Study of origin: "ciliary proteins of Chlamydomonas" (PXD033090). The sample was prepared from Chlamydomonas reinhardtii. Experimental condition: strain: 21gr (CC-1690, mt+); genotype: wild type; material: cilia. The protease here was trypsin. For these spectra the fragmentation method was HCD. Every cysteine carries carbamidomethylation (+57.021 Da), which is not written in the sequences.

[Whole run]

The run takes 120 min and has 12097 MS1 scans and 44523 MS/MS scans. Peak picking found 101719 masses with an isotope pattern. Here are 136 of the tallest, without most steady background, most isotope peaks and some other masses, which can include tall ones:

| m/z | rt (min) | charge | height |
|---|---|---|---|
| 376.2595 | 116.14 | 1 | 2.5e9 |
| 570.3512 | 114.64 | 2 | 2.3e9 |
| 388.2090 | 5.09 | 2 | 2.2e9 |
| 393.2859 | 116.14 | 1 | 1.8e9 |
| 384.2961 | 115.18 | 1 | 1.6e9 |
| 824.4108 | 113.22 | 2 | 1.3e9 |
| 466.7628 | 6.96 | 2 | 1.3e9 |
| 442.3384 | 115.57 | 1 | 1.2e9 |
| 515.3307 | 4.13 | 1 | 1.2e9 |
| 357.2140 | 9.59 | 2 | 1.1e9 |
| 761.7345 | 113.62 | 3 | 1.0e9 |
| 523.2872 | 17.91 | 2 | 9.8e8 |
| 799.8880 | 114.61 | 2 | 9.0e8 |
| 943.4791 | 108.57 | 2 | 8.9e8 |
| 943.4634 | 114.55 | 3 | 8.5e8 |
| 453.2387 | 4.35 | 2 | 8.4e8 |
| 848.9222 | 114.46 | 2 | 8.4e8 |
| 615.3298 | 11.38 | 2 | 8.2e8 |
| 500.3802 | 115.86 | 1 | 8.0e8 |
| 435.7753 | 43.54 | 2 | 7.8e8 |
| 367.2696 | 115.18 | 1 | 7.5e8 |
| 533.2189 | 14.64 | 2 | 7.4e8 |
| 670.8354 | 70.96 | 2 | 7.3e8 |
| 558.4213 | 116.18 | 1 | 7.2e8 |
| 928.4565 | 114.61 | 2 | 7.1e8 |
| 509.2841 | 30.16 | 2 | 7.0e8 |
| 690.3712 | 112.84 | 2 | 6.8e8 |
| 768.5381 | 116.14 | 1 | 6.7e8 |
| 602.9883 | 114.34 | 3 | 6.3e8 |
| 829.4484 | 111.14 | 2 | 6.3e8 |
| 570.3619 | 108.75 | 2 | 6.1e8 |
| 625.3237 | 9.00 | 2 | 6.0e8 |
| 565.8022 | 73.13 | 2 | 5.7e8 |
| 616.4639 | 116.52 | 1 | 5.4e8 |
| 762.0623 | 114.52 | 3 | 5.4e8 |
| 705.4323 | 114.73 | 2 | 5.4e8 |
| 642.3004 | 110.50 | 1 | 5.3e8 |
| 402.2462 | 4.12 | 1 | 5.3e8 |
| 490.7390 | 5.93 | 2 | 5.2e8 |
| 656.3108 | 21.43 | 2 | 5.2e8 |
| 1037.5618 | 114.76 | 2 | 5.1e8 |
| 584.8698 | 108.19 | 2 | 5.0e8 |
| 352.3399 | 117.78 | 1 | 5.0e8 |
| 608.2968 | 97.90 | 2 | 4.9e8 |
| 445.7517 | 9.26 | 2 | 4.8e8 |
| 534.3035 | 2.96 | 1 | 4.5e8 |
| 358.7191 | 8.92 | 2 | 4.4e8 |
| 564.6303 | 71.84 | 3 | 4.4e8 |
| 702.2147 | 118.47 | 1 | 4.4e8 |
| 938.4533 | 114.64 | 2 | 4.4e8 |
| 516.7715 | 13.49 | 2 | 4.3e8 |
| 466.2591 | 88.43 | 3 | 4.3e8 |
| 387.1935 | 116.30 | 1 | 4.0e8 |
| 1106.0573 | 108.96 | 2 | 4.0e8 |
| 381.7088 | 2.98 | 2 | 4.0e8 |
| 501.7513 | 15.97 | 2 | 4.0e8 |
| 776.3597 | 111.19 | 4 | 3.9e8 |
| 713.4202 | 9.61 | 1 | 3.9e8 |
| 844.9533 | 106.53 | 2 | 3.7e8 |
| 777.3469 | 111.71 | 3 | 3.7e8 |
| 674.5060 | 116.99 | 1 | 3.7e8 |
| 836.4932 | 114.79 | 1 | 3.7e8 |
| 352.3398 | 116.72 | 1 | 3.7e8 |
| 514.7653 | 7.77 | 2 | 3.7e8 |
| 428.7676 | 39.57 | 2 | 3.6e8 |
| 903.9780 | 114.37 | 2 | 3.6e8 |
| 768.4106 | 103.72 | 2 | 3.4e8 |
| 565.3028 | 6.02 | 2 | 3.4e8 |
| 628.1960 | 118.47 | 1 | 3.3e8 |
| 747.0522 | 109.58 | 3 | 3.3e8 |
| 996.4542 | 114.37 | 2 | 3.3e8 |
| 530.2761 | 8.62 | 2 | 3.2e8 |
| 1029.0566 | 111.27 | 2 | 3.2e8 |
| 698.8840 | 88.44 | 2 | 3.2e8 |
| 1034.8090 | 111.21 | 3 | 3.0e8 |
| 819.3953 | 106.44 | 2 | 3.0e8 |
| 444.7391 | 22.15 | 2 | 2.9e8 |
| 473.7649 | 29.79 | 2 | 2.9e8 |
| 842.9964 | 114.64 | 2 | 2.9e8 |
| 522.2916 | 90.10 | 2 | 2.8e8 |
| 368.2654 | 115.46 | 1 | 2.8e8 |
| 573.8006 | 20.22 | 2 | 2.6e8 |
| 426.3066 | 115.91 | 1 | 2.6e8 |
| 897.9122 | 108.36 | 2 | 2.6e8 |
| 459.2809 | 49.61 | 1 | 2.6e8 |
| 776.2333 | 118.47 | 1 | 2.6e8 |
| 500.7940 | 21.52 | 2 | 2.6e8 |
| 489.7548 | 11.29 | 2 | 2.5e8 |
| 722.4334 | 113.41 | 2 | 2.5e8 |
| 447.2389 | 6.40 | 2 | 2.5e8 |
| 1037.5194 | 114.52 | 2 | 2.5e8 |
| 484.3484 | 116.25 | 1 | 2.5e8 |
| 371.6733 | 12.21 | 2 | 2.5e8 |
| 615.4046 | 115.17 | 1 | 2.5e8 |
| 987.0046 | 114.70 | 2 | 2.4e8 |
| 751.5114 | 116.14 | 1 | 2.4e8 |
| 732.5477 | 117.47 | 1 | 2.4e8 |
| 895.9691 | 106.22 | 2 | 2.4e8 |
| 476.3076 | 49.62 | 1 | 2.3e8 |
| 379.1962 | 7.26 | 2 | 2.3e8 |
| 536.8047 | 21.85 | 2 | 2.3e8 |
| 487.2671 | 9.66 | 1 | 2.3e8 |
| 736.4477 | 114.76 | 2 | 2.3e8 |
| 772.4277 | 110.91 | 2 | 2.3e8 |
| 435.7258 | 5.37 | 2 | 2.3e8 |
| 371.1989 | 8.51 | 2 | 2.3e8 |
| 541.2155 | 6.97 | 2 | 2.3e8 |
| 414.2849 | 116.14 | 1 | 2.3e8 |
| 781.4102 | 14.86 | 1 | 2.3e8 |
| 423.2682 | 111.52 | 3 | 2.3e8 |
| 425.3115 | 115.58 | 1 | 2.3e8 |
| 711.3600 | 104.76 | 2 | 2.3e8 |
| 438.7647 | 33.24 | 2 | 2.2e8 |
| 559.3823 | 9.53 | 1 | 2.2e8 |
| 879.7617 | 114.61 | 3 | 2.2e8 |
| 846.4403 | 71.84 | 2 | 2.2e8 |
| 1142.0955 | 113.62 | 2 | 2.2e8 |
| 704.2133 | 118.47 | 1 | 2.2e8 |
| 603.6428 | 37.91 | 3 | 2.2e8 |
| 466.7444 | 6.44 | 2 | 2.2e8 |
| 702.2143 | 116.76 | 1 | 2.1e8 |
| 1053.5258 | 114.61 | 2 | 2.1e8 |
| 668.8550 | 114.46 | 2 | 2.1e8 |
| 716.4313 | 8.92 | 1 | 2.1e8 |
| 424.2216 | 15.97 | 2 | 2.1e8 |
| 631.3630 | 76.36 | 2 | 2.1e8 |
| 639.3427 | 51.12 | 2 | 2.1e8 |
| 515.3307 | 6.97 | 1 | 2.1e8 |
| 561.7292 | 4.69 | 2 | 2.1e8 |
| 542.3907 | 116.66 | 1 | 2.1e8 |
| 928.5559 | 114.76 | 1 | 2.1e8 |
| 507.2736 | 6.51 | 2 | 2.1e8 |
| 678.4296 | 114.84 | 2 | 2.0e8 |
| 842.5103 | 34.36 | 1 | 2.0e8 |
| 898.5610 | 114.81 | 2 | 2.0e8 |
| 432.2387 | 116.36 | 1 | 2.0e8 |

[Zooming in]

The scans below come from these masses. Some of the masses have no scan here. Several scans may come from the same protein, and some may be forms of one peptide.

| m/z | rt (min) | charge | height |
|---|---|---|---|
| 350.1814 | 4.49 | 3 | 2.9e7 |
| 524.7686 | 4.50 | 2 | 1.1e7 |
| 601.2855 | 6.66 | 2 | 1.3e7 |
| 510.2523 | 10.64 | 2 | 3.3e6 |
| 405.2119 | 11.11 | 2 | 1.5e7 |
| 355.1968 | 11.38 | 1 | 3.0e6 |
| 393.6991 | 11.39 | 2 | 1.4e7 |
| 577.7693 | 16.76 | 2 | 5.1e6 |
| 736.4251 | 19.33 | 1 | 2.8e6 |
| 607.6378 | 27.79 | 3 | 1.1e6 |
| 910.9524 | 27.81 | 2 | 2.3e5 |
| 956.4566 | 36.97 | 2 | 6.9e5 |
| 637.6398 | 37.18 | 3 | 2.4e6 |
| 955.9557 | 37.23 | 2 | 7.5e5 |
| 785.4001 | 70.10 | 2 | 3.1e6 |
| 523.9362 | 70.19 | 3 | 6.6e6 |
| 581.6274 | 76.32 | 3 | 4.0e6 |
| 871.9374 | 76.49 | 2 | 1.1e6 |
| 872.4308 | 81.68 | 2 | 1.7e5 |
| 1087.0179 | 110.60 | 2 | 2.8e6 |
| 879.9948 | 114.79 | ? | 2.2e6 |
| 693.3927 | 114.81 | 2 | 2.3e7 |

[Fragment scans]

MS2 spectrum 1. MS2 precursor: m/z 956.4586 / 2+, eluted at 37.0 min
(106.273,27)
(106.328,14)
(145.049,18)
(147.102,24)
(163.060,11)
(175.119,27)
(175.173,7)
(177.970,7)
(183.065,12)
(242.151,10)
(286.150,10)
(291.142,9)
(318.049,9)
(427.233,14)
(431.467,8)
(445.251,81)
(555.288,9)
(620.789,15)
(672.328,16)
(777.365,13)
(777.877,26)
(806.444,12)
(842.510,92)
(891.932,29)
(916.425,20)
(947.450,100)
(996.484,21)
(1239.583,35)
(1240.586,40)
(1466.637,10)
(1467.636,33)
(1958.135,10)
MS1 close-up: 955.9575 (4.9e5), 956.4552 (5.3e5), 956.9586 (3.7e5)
Rank 1: EVESARPPEPCVDAAQR as its M+1 isotope, 0.90
Protein: Uncharacterized protein (CHLRE_12g485000v5, A8JHR6)
Marked peaks: p-17^2 at 947.45 | y4 at 445.25 | y11 13C at 1240.59 | y11 at 1239.58 | b13 13C at 1467.64 | y1 at 175.12 | y8 at 916.43 | b6 at 672.33 | y14^2 at 777.37 | b13 at 1466.64 | y2-17 at 286.15

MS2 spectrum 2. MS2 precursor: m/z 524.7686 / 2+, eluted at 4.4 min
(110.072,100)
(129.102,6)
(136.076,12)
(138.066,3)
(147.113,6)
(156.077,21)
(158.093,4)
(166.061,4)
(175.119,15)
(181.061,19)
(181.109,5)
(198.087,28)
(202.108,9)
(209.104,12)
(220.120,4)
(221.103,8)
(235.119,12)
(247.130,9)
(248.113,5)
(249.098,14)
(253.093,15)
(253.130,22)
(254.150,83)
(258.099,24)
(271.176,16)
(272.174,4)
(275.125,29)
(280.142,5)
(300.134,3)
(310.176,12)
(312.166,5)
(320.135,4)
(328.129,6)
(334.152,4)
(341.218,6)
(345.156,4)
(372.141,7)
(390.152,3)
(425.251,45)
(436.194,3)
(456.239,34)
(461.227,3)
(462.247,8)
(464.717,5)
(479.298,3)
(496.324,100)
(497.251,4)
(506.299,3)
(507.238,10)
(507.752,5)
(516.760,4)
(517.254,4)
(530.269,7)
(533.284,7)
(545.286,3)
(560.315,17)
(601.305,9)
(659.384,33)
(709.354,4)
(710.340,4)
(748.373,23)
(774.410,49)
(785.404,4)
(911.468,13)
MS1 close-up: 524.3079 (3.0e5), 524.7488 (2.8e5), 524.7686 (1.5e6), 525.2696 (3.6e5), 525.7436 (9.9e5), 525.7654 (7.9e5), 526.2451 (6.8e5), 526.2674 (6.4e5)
Rank 1: HHDVGATVGR, 0.99
Protein: Uncharacterized protein (CHLRE_12g485000v5, A8JHR6)
Marked peaks: imm H at 110.07 | y8 at 774.41 | y9^2 at 456.24 | y7 at 659.38 | b2 at 275.13 | y6 at 560.32 | y1 at 175.12 | y9 at 911.47 | a2 at 247.13 | b3-18 at 372.14 | y1-17 at 158.09 | b3 at 390.15 | b6-18^2 at 300.13

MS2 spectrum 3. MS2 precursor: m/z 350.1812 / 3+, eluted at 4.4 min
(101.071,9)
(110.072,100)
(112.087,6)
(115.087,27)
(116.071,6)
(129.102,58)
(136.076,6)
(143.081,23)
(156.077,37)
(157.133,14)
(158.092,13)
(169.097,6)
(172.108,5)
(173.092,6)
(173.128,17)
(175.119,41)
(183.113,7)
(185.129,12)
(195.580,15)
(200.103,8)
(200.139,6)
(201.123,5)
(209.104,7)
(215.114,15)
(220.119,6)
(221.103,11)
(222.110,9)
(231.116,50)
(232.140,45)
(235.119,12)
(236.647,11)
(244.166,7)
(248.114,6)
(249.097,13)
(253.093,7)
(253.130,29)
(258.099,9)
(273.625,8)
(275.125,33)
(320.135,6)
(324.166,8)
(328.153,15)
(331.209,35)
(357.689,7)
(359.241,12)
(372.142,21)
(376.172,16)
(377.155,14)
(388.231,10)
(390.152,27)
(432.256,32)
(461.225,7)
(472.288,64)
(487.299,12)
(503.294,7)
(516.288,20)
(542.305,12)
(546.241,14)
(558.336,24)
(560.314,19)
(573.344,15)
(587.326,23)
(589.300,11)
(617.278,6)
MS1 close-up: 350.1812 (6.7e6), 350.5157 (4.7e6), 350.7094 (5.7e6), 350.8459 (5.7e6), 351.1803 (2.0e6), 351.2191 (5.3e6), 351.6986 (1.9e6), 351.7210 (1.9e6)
Same neutral mass as scan 2, in a different charge state and at about the same time. The peaks in common include that scan's b2, b3, y1 and y6.
Rank 1: HHDVGATVGR, 0.99
Protein: Uncharacterized protein (CHLRE_12g485000v5, A8JHR6)
Marked peaks: imm H at 110.07 | y2 at 232.14 | y1 at 175.12 | y3 at 331.21 | b2 at 275.13 | y4 at 432.26 | b3 at 390.15 | b3-18 at 372.14 | y6 at 560.31 | b3^2 at 195.58 | y2-17 at 215.11 | b5 at 546.24 | y1-17 at 158.09 | y6-18 at 542.31 | b5^2 at 273.63 | y5 at 503.29 | imm R-17 at 112.09 | b6 at 617.28

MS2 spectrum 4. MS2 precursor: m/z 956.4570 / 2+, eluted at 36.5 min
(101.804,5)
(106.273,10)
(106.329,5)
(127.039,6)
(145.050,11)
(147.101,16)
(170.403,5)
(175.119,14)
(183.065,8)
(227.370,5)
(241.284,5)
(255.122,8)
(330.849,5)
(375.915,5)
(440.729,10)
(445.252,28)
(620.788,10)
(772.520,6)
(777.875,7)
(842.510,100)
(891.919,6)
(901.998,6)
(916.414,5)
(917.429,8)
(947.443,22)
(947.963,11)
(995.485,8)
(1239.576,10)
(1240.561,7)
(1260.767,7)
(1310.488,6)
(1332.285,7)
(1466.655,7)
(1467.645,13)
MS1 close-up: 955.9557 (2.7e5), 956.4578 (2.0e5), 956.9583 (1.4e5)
Rank 1: EVESARPPEPCVDAAQR as its M+1 isotope, 0.90
Protein: Uncharacterized protein (CHLRE_12g485000v5, A8JHR6)
Marked peaks: y4 at 445.25 | p-17^2 at 947.44 | y1 at 175.12 | y11 at 1239.58 | b9 at 995.49 | b13 at 1466.66

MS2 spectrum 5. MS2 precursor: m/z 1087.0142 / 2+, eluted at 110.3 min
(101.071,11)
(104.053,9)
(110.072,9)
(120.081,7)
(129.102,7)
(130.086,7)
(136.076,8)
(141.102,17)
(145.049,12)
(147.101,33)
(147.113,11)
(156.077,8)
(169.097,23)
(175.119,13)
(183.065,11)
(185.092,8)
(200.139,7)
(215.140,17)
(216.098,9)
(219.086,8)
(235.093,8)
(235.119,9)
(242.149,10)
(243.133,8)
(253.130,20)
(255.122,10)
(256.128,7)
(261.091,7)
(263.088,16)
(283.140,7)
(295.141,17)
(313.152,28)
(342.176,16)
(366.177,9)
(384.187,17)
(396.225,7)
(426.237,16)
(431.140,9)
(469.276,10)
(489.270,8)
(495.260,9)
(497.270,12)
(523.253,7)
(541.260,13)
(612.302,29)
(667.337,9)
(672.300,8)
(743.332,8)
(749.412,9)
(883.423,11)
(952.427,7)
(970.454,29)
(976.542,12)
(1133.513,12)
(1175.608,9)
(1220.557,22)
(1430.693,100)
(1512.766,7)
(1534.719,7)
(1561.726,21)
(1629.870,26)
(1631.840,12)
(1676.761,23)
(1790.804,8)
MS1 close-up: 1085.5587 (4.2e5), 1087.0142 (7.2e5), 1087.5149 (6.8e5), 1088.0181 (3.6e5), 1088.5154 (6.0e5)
Rank 1: APSQLDMPLSYSSSSQAFTR, 0.99
Protein: Uncharacterized protein (CHLRE_12g485000v5, A8JHR6)
Marked peaks: y13 at 1430.69 | b6 at 612.30 | y9 at 970.45 | int. PSQ at 313.15 | b2 at 169.10 | y15 at 1676.76 | y11 at 1220.56 | y14 at 1561.73 | int. PSQ-18 at 295.14 | a2 at 141.10 | b4 at 384.19 | int. PSQL at 426.24 | int. PSQLD at 541.26 | y1 at 175.12 | b5 at 497.27 | y10 at 1133.51 | imm Q at 101.07 | y8 at 883.42 | int. QL at 242.15 | a5 at 469.28 | int. SQ at 216.10 | imm M at 104.05 | b4-18 at 366.18 | b7 at 743.33 | int. PS at 185.09 | int. PSQLDM at 672.30 | imm Y at 136.08 | b3 at 256.13 | imm F at 120.08

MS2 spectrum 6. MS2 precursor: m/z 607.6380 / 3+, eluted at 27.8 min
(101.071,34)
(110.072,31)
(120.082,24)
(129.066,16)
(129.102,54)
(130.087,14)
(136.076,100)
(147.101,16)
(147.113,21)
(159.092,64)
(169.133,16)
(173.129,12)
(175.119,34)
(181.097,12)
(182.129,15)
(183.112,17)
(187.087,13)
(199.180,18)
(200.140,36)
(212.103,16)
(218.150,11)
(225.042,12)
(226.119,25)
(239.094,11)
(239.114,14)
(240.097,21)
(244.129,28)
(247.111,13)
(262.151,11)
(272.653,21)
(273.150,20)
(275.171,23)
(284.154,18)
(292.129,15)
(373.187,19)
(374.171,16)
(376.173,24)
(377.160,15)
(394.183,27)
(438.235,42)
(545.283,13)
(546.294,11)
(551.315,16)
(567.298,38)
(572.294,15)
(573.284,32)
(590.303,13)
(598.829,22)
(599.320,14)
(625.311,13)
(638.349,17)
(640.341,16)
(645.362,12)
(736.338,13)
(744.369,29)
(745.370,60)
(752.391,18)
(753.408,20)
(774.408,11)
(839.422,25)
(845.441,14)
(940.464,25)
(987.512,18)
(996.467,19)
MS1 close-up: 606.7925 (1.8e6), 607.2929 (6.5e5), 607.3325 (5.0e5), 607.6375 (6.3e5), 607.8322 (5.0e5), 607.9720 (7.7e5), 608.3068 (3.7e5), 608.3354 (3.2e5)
Rank 1: QQHPVYQTSNSIYGAK, 0.99
Protein: Uncharacterized protein (CHLRE_12g485000v5, A8JHR6)
Marked peaks: imm Y at 136.08 | y1-18 at 129.10 | y4 at 438.24 | y2-18 at 200.14 | a1 at 101.07 | b5-17 at 573.28 | imm H at 110.07 | b3 at 394.18 | y8 at 839.42 | y9 at 940.46 | b3-18 at 376.17 | y3 at 275.17 | y1 at 147.11 | b2-17 at 240.10 | y7 at 752.39 | y6 at 638.35 | y5 at 551.32 | b5-18 at 572.29 | int. YGA at 292.13 | b3-17 at 377.16 | y1-17 at 130.09 | b2-18 at 239.11 | b6-17 at 736.34 | b5 at 590.30 | y2 at 218.15

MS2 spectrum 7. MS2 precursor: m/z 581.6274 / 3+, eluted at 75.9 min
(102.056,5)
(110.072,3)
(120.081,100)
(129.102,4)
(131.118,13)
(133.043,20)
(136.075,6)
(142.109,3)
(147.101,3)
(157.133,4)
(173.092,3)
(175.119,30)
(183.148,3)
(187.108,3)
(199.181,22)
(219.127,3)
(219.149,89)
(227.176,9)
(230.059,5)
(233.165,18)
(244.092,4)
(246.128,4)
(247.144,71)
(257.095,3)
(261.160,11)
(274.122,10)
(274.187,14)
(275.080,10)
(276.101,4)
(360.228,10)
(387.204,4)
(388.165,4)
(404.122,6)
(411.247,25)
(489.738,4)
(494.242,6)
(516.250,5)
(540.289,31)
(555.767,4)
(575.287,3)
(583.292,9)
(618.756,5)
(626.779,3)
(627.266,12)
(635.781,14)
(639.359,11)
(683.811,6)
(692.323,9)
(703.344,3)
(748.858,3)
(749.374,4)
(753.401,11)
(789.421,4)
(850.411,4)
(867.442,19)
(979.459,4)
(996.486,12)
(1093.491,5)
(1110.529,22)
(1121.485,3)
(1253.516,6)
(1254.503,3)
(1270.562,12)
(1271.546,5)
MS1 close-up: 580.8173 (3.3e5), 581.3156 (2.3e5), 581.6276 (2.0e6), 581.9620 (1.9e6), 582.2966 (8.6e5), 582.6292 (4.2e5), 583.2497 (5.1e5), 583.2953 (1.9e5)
Rank 1: VFILCNENNVEHVR, 0.99
Protein: Uncharacterized protein (CHLRE_12g485000v5, A8JHR6)
Marked peaks: imm F at 120.08 | a2 at 219.15 | b2 at 247.14 | y4 at 540.29 | y1 at 175.12 | y3 at 411.25 | y9 at 1110.53 | int. IL-28 at 199.18 | imm C(cam) at 133.04 | y7 at 867.44 | int. FI-28 at 233.17 | y2 at 274.19 | y10^2 at 635.78 | y10 at 1270.56 | y10-17^2 at 627.27 | y8 at 996.49 | int. FI at 261.16 | y6 at 753.40 | y5 at 639.36 | int. LC at 274.12 | int. CN at 275.08 | b3 at 360.23 | y11^2 at 692.32 | int. IL at 227.18 | int. CNE at 404.12 | y11-17^2 at 683.81 | imm E at 102.06 | int. LC-28 at 246.13 | int. LCN at 388.17 | y8-18^2 at 489.74 | int. ILC at 387.20 | y9^2 at 555.77 | int. NE at 244.09 | y7-17 at 850.41 | y8-17 at 979.46 | y10-18^2 at 626.78 | imm H at 110.07

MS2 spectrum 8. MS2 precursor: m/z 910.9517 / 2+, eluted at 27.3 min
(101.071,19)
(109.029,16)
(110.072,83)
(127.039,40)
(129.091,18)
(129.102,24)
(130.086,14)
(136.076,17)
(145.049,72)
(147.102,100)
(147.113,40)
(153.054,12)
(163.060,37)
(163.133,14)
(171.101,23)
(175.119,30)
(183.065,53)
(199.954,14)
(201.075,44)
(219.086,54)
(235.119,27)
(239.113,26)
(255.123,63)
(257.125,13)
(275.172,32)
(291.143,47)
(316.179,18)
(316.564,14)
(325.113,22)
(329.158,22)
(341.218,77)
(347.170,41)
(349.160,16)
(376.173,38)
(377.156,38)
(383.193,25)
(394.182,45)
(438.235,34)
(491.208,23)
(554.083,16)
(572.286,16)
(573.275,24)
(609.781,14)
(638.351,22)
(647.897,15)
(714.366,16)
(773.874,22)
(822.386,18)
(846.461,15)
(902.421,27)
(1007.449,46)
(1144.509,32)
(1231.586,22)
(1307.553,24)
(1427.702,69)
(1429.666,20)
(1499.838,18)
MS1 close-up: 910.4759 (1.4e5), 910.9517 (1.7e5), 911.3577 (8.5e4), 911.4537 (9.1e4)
Same neutral mass as scan 6, in a different charge state and at about the same time. Shared peaks include scan 6's b3, y1, y3, y4 and y6.
Rank 1: QQHPVYQTSNSIYGAK, 0.90
Protein: Uncharacterized protein (CHLRE_12g485000v5, A8JHR6)
Marked peaks: imm H at 110.07 | y13 at 1427.70 | b3 at 394.18 | y1 at 147.11 | b3-17 at 377.16 | b3-18 at 376.17 | y4 at 438.24 | y3 at 275.17 | p-17^2 at 902.42 | b2-18 at 239.11 | b5-17 at 573.28 | y1-18 at 129.10 | y11 at 1231.59 | y6 at 638.35 | b13^2 at 773.87 | a1 at 101.07 | y8-17 at 822.39 | imm Y at 136.08 | y13^2 at 714.37 | b5-18 at 572.29 | y1-17 at 130.09 | b2 at 257.13

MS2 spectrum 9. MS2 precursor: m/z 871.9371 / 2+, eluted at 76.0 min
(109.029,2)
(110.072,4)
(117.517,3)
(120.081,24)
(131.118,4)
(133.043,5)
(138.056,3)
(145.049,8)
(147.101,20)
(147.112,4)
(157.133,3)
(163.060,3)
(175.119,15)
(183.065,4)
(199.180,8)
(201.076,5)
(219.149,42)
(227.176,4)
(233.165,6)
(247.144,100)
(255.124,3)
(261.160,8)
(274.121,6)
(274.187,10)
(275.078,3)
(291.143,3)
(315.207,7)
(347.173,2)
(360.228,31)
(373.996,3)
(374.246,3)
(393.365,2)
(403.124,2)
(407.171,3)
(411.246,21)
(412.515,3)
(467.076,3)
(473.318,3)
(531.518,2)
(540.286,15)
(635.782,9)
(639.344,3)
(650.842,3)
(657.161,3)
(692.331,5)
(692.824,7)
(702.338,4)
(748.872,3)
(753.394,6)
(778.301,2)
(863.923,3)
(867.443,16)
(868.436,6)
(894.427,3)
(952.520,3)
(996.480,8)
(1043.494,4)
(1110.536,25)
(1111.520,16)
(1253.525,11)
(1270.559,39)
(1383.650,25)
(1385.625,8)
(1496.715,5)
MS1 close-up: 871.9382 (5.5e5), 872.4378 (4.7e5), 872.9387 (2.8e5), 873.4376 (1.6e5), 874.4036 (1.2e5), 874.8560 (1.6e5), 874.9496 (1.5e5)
Same neutral mass as scan 7, in a different charge state and at about the same time. Shared peaks include that scan's y4, y6, y7, y8, y9, y10, y10^2 and y11^2.
Rank 1: VFILCNENNVEHVR, 0.99
Protein: Uncharacterized protein (CHLRE_12g485000v5, A8JHR6)
Marked peaks: b2 at 247.14 | a2 at 219.15 | y10 at 1270.56 | b3 at 360.23 | y11 at 1383.65 | y9 at 1110.54 | imm F at 120.08 | y3 at 411.25 | y7 at 867.44 | y1 at 175.12 | y4 at 540.29 | y10-17 at 1253.53 | y2 at 274.19 | y10^2 at 635.78 | int. IL-28 at 199.18 | int. FI at 261.16 | y8 at 996.48 | y6 at 753.39 | int. FI-28 at 233.17 | int. LC at 274.12 | imm C(cam) at 133.04 | y12 at 1496.72 | y11^2 at 692.33 | int. IL at 227.18 | imm H at 110.07 | int. FIL at 374.25 | y12^2 at 748.87 | b4 at 473.32 | int. CN at 275.08

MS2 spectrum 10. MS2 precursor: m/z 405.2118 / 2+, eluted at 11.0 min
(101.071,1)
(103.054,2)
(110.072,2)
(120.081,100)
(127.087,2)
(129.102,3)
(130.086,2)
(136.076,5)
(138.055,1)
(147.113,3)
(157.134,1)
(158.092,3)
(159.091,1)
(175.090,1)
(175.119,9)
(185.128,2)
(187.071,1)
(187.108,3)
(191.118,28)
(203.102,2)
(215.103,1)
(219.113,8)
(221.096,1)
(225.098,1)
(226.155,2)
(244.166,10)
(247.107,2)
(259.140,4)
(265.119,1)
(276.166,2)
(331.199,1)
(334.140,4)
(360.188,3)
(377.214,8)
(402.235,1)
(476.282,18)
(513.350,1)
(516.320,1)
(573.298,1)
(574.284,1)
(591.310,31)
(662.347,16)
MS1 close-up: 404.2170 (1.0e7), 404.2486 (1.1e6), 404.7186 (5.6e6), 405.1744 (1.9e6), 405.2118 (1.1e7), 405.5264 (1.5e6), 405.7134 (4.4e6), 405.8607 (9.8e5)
Rank 1: FADVTTR, 0.99
Protein: Uncharacterized protein (CHLRE_12g485000v5, A8JHR6)
Marked peaks: imm F at 120.08 | y5 at 591.31 | a2 at 191.12 | y4 at 476.28 | y6 at 662.35 | y1 at 175.12 | b2 at 219.11 | y3 at 377.21 | b3 at 334.14 | y2-17 at 259.14 | y3-17 at 360.19 | int. DV-28 at 187.11 | y1-17 at 158.09 | y2 at 276.17 | int. TT at 203.10 | int. DV at 215.10 | y5-17 at 574.28 | y5-18 at 573.30 | int. AD at 187.07

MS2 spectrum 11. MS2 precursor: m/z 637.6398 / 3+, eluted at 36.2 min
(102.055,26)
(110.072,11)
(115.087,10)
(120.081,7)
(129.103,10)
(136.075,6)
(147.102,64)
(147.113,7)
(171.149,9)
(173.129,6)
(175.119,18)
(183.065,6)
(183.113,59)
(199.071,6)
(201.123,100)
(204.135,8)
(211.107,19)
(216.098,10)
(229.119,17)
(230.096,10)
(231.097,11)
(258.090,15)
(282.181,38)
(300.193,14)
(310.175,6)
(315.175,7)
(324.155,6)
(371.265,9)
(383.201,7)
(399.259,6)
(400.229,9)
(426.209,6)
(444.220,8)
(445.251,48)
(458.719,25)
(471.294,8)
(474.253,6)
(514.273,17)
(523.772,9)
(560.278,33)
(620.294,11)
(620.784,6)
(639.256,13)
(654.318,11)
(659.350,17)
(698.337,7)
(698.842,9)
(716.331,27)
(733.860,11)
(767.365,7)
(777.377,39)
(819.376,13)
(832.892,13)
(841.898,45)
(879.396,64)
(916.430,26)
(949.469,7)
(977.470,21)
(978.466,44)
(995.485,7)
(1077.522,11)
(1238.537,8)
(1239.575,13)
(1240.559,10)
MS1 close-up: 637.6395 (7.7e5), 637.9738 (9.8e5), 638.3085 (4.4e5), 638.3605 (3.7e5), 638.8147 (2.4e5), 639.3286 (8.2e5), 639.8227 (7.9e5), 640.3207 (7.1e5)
Rank 1: EVESARPPEPCVDAAQR, 0.99
Protein: Uncharacterized protein (CHLRE_12g485000v5, A8JHR6)
Marked peaks: a2 at 201.12 | y4 at 445.25 | y15^2 at 841.90 | y14^2 at 777.38 | y5 at 560.28 | a1 at 102.06 | y8 at 916.43 | y8^2 at 458.72 | b9-18 at 977.47 | b2-18 at 211.11 | y1 at 175.12 | y6 at 659.35 | b2 at 229.12 | int. PC at 258.09 | y11 at 1239.58 | y7 at 819.38 | y15-18^2 at 832.89 | b6-18 at 654.32 | y11^2 at 620.29 | y13^2 at 733.86 | int. PC-28 at 230.10 | y12^2 13C at 698.84 | int. ESAR at 444.22 | y12^2 at 698.34 | int. SAR at 315.18 | b9 at 995.49 | int. PPE at 324.16

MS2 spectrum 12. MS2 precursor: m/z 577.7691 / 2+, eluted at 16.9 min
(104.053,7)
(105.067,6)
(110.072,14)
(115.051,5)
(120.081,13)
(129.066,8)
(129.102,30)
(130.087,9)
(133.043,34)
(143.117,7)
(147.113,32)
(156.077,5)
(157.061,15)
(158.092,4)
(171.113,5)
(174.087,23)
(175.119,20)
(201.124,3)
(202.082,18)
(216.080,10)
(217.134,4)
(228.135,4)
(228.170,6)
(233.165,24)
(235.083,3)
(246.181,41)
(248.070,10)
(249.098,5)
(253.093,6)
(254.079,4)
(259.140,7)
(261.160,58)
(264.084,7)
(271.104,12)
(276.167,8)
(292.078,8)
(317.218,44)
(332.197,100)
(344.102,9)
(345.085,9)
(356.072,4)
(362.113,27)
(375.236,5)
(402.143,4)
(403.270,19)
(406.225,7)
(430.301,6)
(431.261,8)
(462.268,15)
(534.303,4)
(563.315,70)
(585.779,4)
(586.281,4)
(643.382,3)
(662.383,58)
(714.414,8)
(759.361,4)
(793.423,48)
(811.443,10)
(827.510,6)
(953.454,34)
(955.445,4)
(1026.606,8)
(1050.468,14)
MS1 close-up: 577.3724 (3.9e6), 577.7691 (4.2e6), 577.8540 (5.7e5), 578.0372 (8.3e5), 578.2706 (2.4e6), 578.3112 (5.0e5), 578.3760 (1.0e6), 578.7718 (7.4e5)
Rank 1: NSCMVTSVTR, 0.99
Protein: Uncharacterized protein (CHLRE_12g485000v5, A8JHR6)
Marked peaks: y5 at 563.32 | y6 at 662.38 | y7 at 793.42 | imm C(cam) at 133.04 | y8 at 953.45 | b3 at 362.11 | a2 at 174.09 | y1 at 175.12 | b2 at 202.08 | y4 at 462.27 | b3-18 at 344.10 | b3-17 at 345.09 | y2 at 276.17 | y2-17 at 259.14 | imm M at 104.05 | y3 at 375.24 | y1-17 at 158.09

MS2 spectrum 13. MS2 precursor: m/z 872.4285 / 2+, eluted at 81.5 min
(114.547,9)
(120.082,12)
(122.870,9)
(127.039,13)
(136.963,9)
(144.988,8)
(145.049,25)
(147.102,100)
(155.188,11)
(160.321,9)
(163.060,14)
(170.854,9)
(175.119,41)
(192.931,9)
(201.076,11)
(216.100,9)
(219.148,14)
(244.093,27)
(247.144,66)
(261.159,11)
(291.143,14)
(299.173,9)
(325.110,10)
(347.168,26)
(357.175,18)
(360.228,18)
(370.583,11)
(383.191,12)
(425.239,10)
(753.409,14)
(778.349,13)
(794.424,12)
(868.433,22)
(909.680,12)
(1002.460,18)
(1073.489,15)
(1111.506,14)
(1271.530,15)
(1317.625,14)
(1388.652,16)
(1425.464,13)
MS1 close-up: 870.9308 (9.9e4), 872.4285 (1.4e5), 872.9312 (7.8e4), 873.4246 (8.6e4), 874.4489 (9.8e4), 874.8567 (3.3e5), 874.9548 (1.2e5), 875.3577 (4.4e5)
Relative to scan 7, this peptide measures about 0.98 Da heavier. Recurring here: scan 7's b2, b3, y1 and y6. Shifted by that mass: that scan's y7 to 868.43, y9 to 1111.51, y10 to 1271.53.
Rank 1: VFILCNEN(deam)NVEHVR, 0.95
Protein: Uncharacterized protein (CHLRE_12g485000v5, A8JHR6)
Marked peaks: b2 at 247.14 | y1 at 175.12 | y7 at 868.43 | b3 at 360.23 | y10 at 1271.53 | a2 at 219.15 | y6 at 753.41 | y9 at 1111.51 | imm F at 120.08

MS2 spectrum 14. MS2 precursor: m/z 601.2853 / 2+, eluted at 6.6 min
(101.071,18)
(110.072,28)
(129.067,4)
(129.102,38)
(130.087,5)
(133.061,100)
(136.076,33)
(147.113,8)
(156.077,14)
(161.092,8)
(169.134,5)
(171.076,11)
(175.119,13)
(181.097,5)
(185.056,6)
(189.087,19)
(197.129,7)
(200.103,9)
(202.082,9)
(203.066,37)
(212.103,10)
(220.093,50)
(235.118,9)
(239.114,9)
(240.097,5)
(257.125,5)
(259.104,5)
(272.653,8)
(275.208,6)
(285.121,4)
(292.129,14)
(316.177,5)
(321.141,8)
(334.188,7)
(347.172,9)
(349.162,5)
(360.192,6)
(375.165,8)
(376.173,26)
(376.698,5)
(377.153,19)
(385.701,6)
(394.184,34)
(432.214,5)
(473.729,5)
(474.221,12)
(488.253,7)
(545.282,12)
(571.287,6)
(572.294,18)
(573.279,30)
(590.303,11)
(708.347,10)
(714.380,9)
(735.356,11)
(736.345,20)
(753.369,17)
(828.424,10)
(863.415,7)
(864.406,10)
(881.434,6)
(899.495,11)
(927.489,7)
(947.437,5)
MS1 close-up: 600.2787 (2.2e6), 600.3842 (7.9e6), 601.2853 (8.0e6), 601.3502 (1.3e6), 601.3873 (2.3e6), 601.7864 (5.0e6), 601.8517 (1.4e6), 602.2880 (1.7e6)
Rank 1: QQHPVYQTSN, 0.99
Protein: Uncharacterized protein (CHLRE_12g485000v5, A8JHR6)
Marked peaks: y1 at 133.06 | y2 at 220.09 | y2-17 at 203.07 | b3 at 394.18 | imm Y at 136.08 | b5-17 at 573.28 | imm H at 110.07 | b3-18 at 376.17 | b6-17 at 736.35 | int. TS at 189.09 | b3-17 at 377.15 | a1 at 101.07 | b5-18 at 572.29 | b6 at 753.37 | int. YQ at 292.13 | b5 at 590.30 | int. TS-18 at 171.08 | b6-18 at 735.36 | b7-17 at 864.41 | b2-18 at 239.11 | y2-18 at 202.08 | int. HP at 235.12 | int. TS-28 at 161.09 | y3 at 321.14 | int. PVYQ at 488.25 | b7-18 at 863.42 | int. PV at 197.13 | int. HPV at 334.19 | b7 at 881.43 | int. PVY at 360.19 | int. PV-28 at 169.13 | b7-18^2 at 432.21 | b2-17 at 240.10 | b2 at 257.13

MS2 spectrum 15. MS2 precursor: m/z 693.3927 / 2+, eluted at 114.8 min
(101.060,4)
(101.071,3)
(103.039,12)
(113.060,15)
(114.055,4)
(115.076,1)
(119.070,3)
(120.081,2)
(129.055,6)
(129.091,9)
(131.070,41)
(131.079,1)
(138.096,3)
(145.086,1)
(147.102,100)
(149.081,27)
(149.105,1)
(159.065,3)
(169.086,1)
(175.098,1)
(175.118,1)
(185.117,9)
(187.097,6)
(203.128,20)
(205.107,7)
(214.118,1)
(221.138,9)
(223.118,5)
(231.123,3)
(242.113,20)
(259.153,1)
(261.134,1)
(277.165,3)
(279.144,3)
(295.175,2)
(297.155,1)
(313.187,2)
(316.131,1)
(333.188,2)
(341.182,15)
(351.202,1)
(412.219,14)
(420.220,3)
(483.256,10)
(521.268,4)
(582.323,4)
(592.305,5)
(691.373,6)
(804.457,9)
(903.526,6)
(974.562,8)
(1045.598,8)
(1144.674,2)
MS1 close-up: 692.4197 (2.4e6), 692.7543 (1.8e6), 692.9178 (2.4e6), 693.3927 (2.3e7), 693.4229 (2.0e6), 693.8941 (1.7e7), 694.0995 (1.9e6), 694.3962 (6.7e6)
Rank 1: (ac)-AQVAAVIVATSTGR, 0.99
Protein: Uncharacterized protein (CHLRE_12g485000v5, A8JHR6)
Marked peaks: b2 at 242.11 | b3 at 341.18 | b4 at 412.22 | b5 at 483.26 | y8 at 804.46 | y10 at 974.56 | y11 at 1045.60 | y7 at 691.37 | y9 at 903.53 | y6 at 592.31 | b6 at 582.32 | b1 at 114.06 | y5 at 521.27 | imm Q at 101.07 | y4 at 420.22 | a3 at 313.19 | y3 at 333.19 | y12 at 1144.67 | y1 at 175.12 | a2 at 214.12

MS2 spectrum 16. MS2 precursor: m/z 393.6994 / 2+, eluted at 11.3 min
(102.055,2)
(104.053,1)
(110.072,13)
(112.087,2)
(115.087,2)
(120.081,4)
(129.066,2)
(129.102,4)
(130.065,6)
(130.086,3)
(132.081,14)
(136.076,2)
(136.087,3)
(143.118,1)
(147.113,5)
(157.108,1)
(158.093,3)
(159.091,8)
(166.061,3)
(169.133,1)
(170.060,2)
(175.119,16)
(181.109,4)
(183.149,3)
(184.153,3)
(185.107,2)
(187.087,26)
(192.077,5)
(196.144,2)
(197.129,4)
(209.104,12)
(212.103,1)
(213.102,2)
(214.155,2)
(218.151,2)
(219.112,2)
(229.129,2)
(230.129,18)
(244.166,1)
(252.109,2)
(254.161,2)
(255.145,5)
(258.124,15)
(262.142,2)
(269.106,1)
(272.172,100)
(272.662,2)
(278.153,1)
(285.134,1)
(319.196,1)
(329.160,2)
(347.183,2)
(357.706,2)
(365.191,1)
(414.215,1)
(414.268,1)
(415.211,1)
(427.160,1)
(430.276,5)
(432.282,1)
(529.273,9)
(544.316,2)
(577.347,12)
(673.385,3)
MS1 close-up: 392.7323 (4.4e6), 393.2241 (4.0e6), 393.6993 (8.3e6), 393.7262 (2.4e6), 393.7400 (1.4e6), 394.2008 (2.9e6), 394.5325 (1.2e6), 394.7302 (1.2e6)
Rank 1: AWAADPR, 0.90
Protein: Uncharacterized protein (CHLRE_12g485000v5, A8JHR6)
Marked peaks: y2 at 272.17 | a2 at 230.13 | y1 at 175.12 | b2 at 258.12 | y5 at 529.27 | imm W at 159.09 | y2-17 at 255.15 | y1-17 at 158.09 | imm R-17 at 112.09 | b3 at 329.16 | y2-18 at 254.16 | y1-18 at 157.11

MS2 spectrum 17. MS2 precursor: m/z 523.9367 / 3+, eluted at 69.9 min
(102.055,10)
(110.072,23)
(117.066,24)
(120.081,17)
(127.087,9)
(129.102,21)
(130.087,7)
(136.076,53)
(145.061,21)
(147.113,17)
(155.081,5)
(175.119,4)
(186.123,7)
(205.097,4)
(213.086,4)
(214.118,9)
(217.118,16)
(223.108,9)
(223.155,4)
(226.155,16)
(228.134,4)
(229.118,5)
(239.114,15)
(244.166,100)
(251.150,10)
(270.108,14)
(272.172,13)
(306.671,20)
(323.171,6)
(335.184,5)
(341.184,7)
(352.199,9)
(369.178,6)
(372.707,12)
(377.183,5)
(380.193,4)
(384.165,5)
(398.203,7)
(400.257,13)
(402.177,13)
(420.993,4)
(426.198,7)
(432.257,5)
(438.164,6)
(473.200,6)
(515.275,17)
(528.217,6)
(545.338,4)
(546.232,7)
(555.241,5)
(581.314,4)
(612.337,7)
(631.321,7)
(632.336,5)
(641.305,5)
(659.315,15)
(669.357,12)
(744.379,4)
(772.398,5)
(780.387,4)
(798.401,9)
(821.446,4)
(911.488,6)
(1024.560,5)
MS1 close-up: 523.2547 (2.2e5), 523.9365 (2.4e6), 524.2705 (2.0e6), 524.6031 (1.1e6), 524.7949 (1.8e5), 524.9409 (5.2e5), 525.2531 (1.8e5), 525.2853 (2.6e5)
Rank 1: GSYTHLIEGPDGVPK, 0.99
Protein: Uncharacterized protein (CHLRE_12g485000v5, A8JHR6)
Marked peaks: y2 at 244.17 | imm Y at 136.08 | a2 at 117.07 | imm H at 110.07 | b2 at 145.06 | y1-18 at 129.10 | y6^2 at 306.67 | y1 at 147.11 | y2-18 at 226.16 | b6 at 659.32 | int. TH at 239.11 | int. GPD at 270.11 | int. YTH at 402.18 | y4 at 400.26 | y7 at 669.36 | int. HL at 251.15 | imm E at 102.06 | int. GP-28 at 127.09 | int. THL at 352.20 | y8 at 798.40 | b5 at 546.23 | y6 at 612.34 | a6 at 631.32 | y1-17 at 130.09 | b5-18 at 528.22 | y9 at 911.49 | int. PDGV at 369.18 | b6-18 at 641.31 | y7^2 at 335.18 | int. YTH-18 at 384.17 | int. GP at 155.08 | b7 at 772.40 | y10 at 1024.56 | y8-18 at 780.39 | int. HL-28 at 223.16 | int. PD at 213.09 | y11^2 at 581.31

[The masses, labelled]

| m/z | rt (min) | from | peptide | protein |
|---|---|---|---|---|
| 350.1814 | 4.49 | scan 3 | HHDVGATVGR | Uncharacterized protein (A8JHR6) |
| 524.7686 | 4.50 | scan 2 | HHDVGATVGR | Uncharacterized protein (A8JHR6) |
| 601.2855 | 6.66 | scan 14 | QQHPVYQTSN | Uncharacterized protein (A8JHR6) |
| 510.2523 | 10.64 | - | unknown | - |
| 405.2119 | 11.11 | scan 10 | FADVTTR | Uncharacterized protein (A8JHR6) |
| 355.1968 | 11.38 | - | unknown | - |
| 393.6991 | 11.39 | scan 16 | AWAADPR | Uncharacterized protein (A8JHR6) |
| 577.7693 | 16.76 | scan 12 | NSCMVTSVTR | Uncharacterized protein (A8JHR6) |
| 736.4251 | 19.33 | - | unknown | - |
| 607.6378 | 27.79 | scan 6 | QQHPVYQTSNSIYGAK | Uncharacterized protein (A8JHR6) |
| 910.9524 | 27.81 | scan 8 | QQHPVYQTSNSIYGAK | Uncharacterized protein (A8JHR6) |
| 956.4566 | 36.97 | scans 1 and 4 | EVESARPPEPCVDAAQR as its M+1 isotope | Uncharacterized protein (A8JHR6) |
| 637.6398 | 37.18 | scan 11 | EVESARPPEPCVDAAQR | Uncharacterized protein (A8JHR6) |
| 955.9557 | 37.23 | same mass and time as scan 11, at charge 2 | EVESARPPEPCVDAAQR | Uncharacterized protein (A8JHR6) |
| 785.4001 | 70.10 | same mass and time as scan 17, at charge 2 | GSYTHLIEGPDGVPK | Uncharacterized protein (A8JHR6) |
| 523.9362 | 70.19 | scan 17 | GSYTHLIEGPDGVPK | Uncharacterized protein (A8JHR6) |
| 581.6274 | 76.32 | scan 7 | VFILCNENNVEHVR | Uncharacterized protein (A8JHR6) |
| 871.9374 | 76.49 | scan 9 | VFILCNENNVEHVR | Uncharacterized protein (A8JHR6) |
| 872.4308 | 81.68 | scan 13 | VFILCNEN(deam)NVEHVR | Uncharacterized protein (A8JHR6) |
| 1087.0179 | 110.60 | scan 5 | APSQLDMPLSYSSSSQAFTR | Uncharacterized protein (A8JHR6) |
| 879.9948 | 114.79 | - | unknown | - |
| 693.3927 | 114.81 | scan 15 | (ac)-AQVAAVIVATSTGR | Uncharacterized protein (A8JHR6) |

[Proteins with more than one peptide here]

- Scans 1, 2, 3, 4, 5, 6, 7, 8, 9, 10, 11, 12, 13, 14, 15, 16 and 17: 11 peptides of Uncharacterized protein (CHLRE_12g485000v5, A8JHR6). These scans cover residues 2-15, 25-39, 70-90, 335-351, 367-376, 396-402, 408-443 and 452-461 of its 471 residues.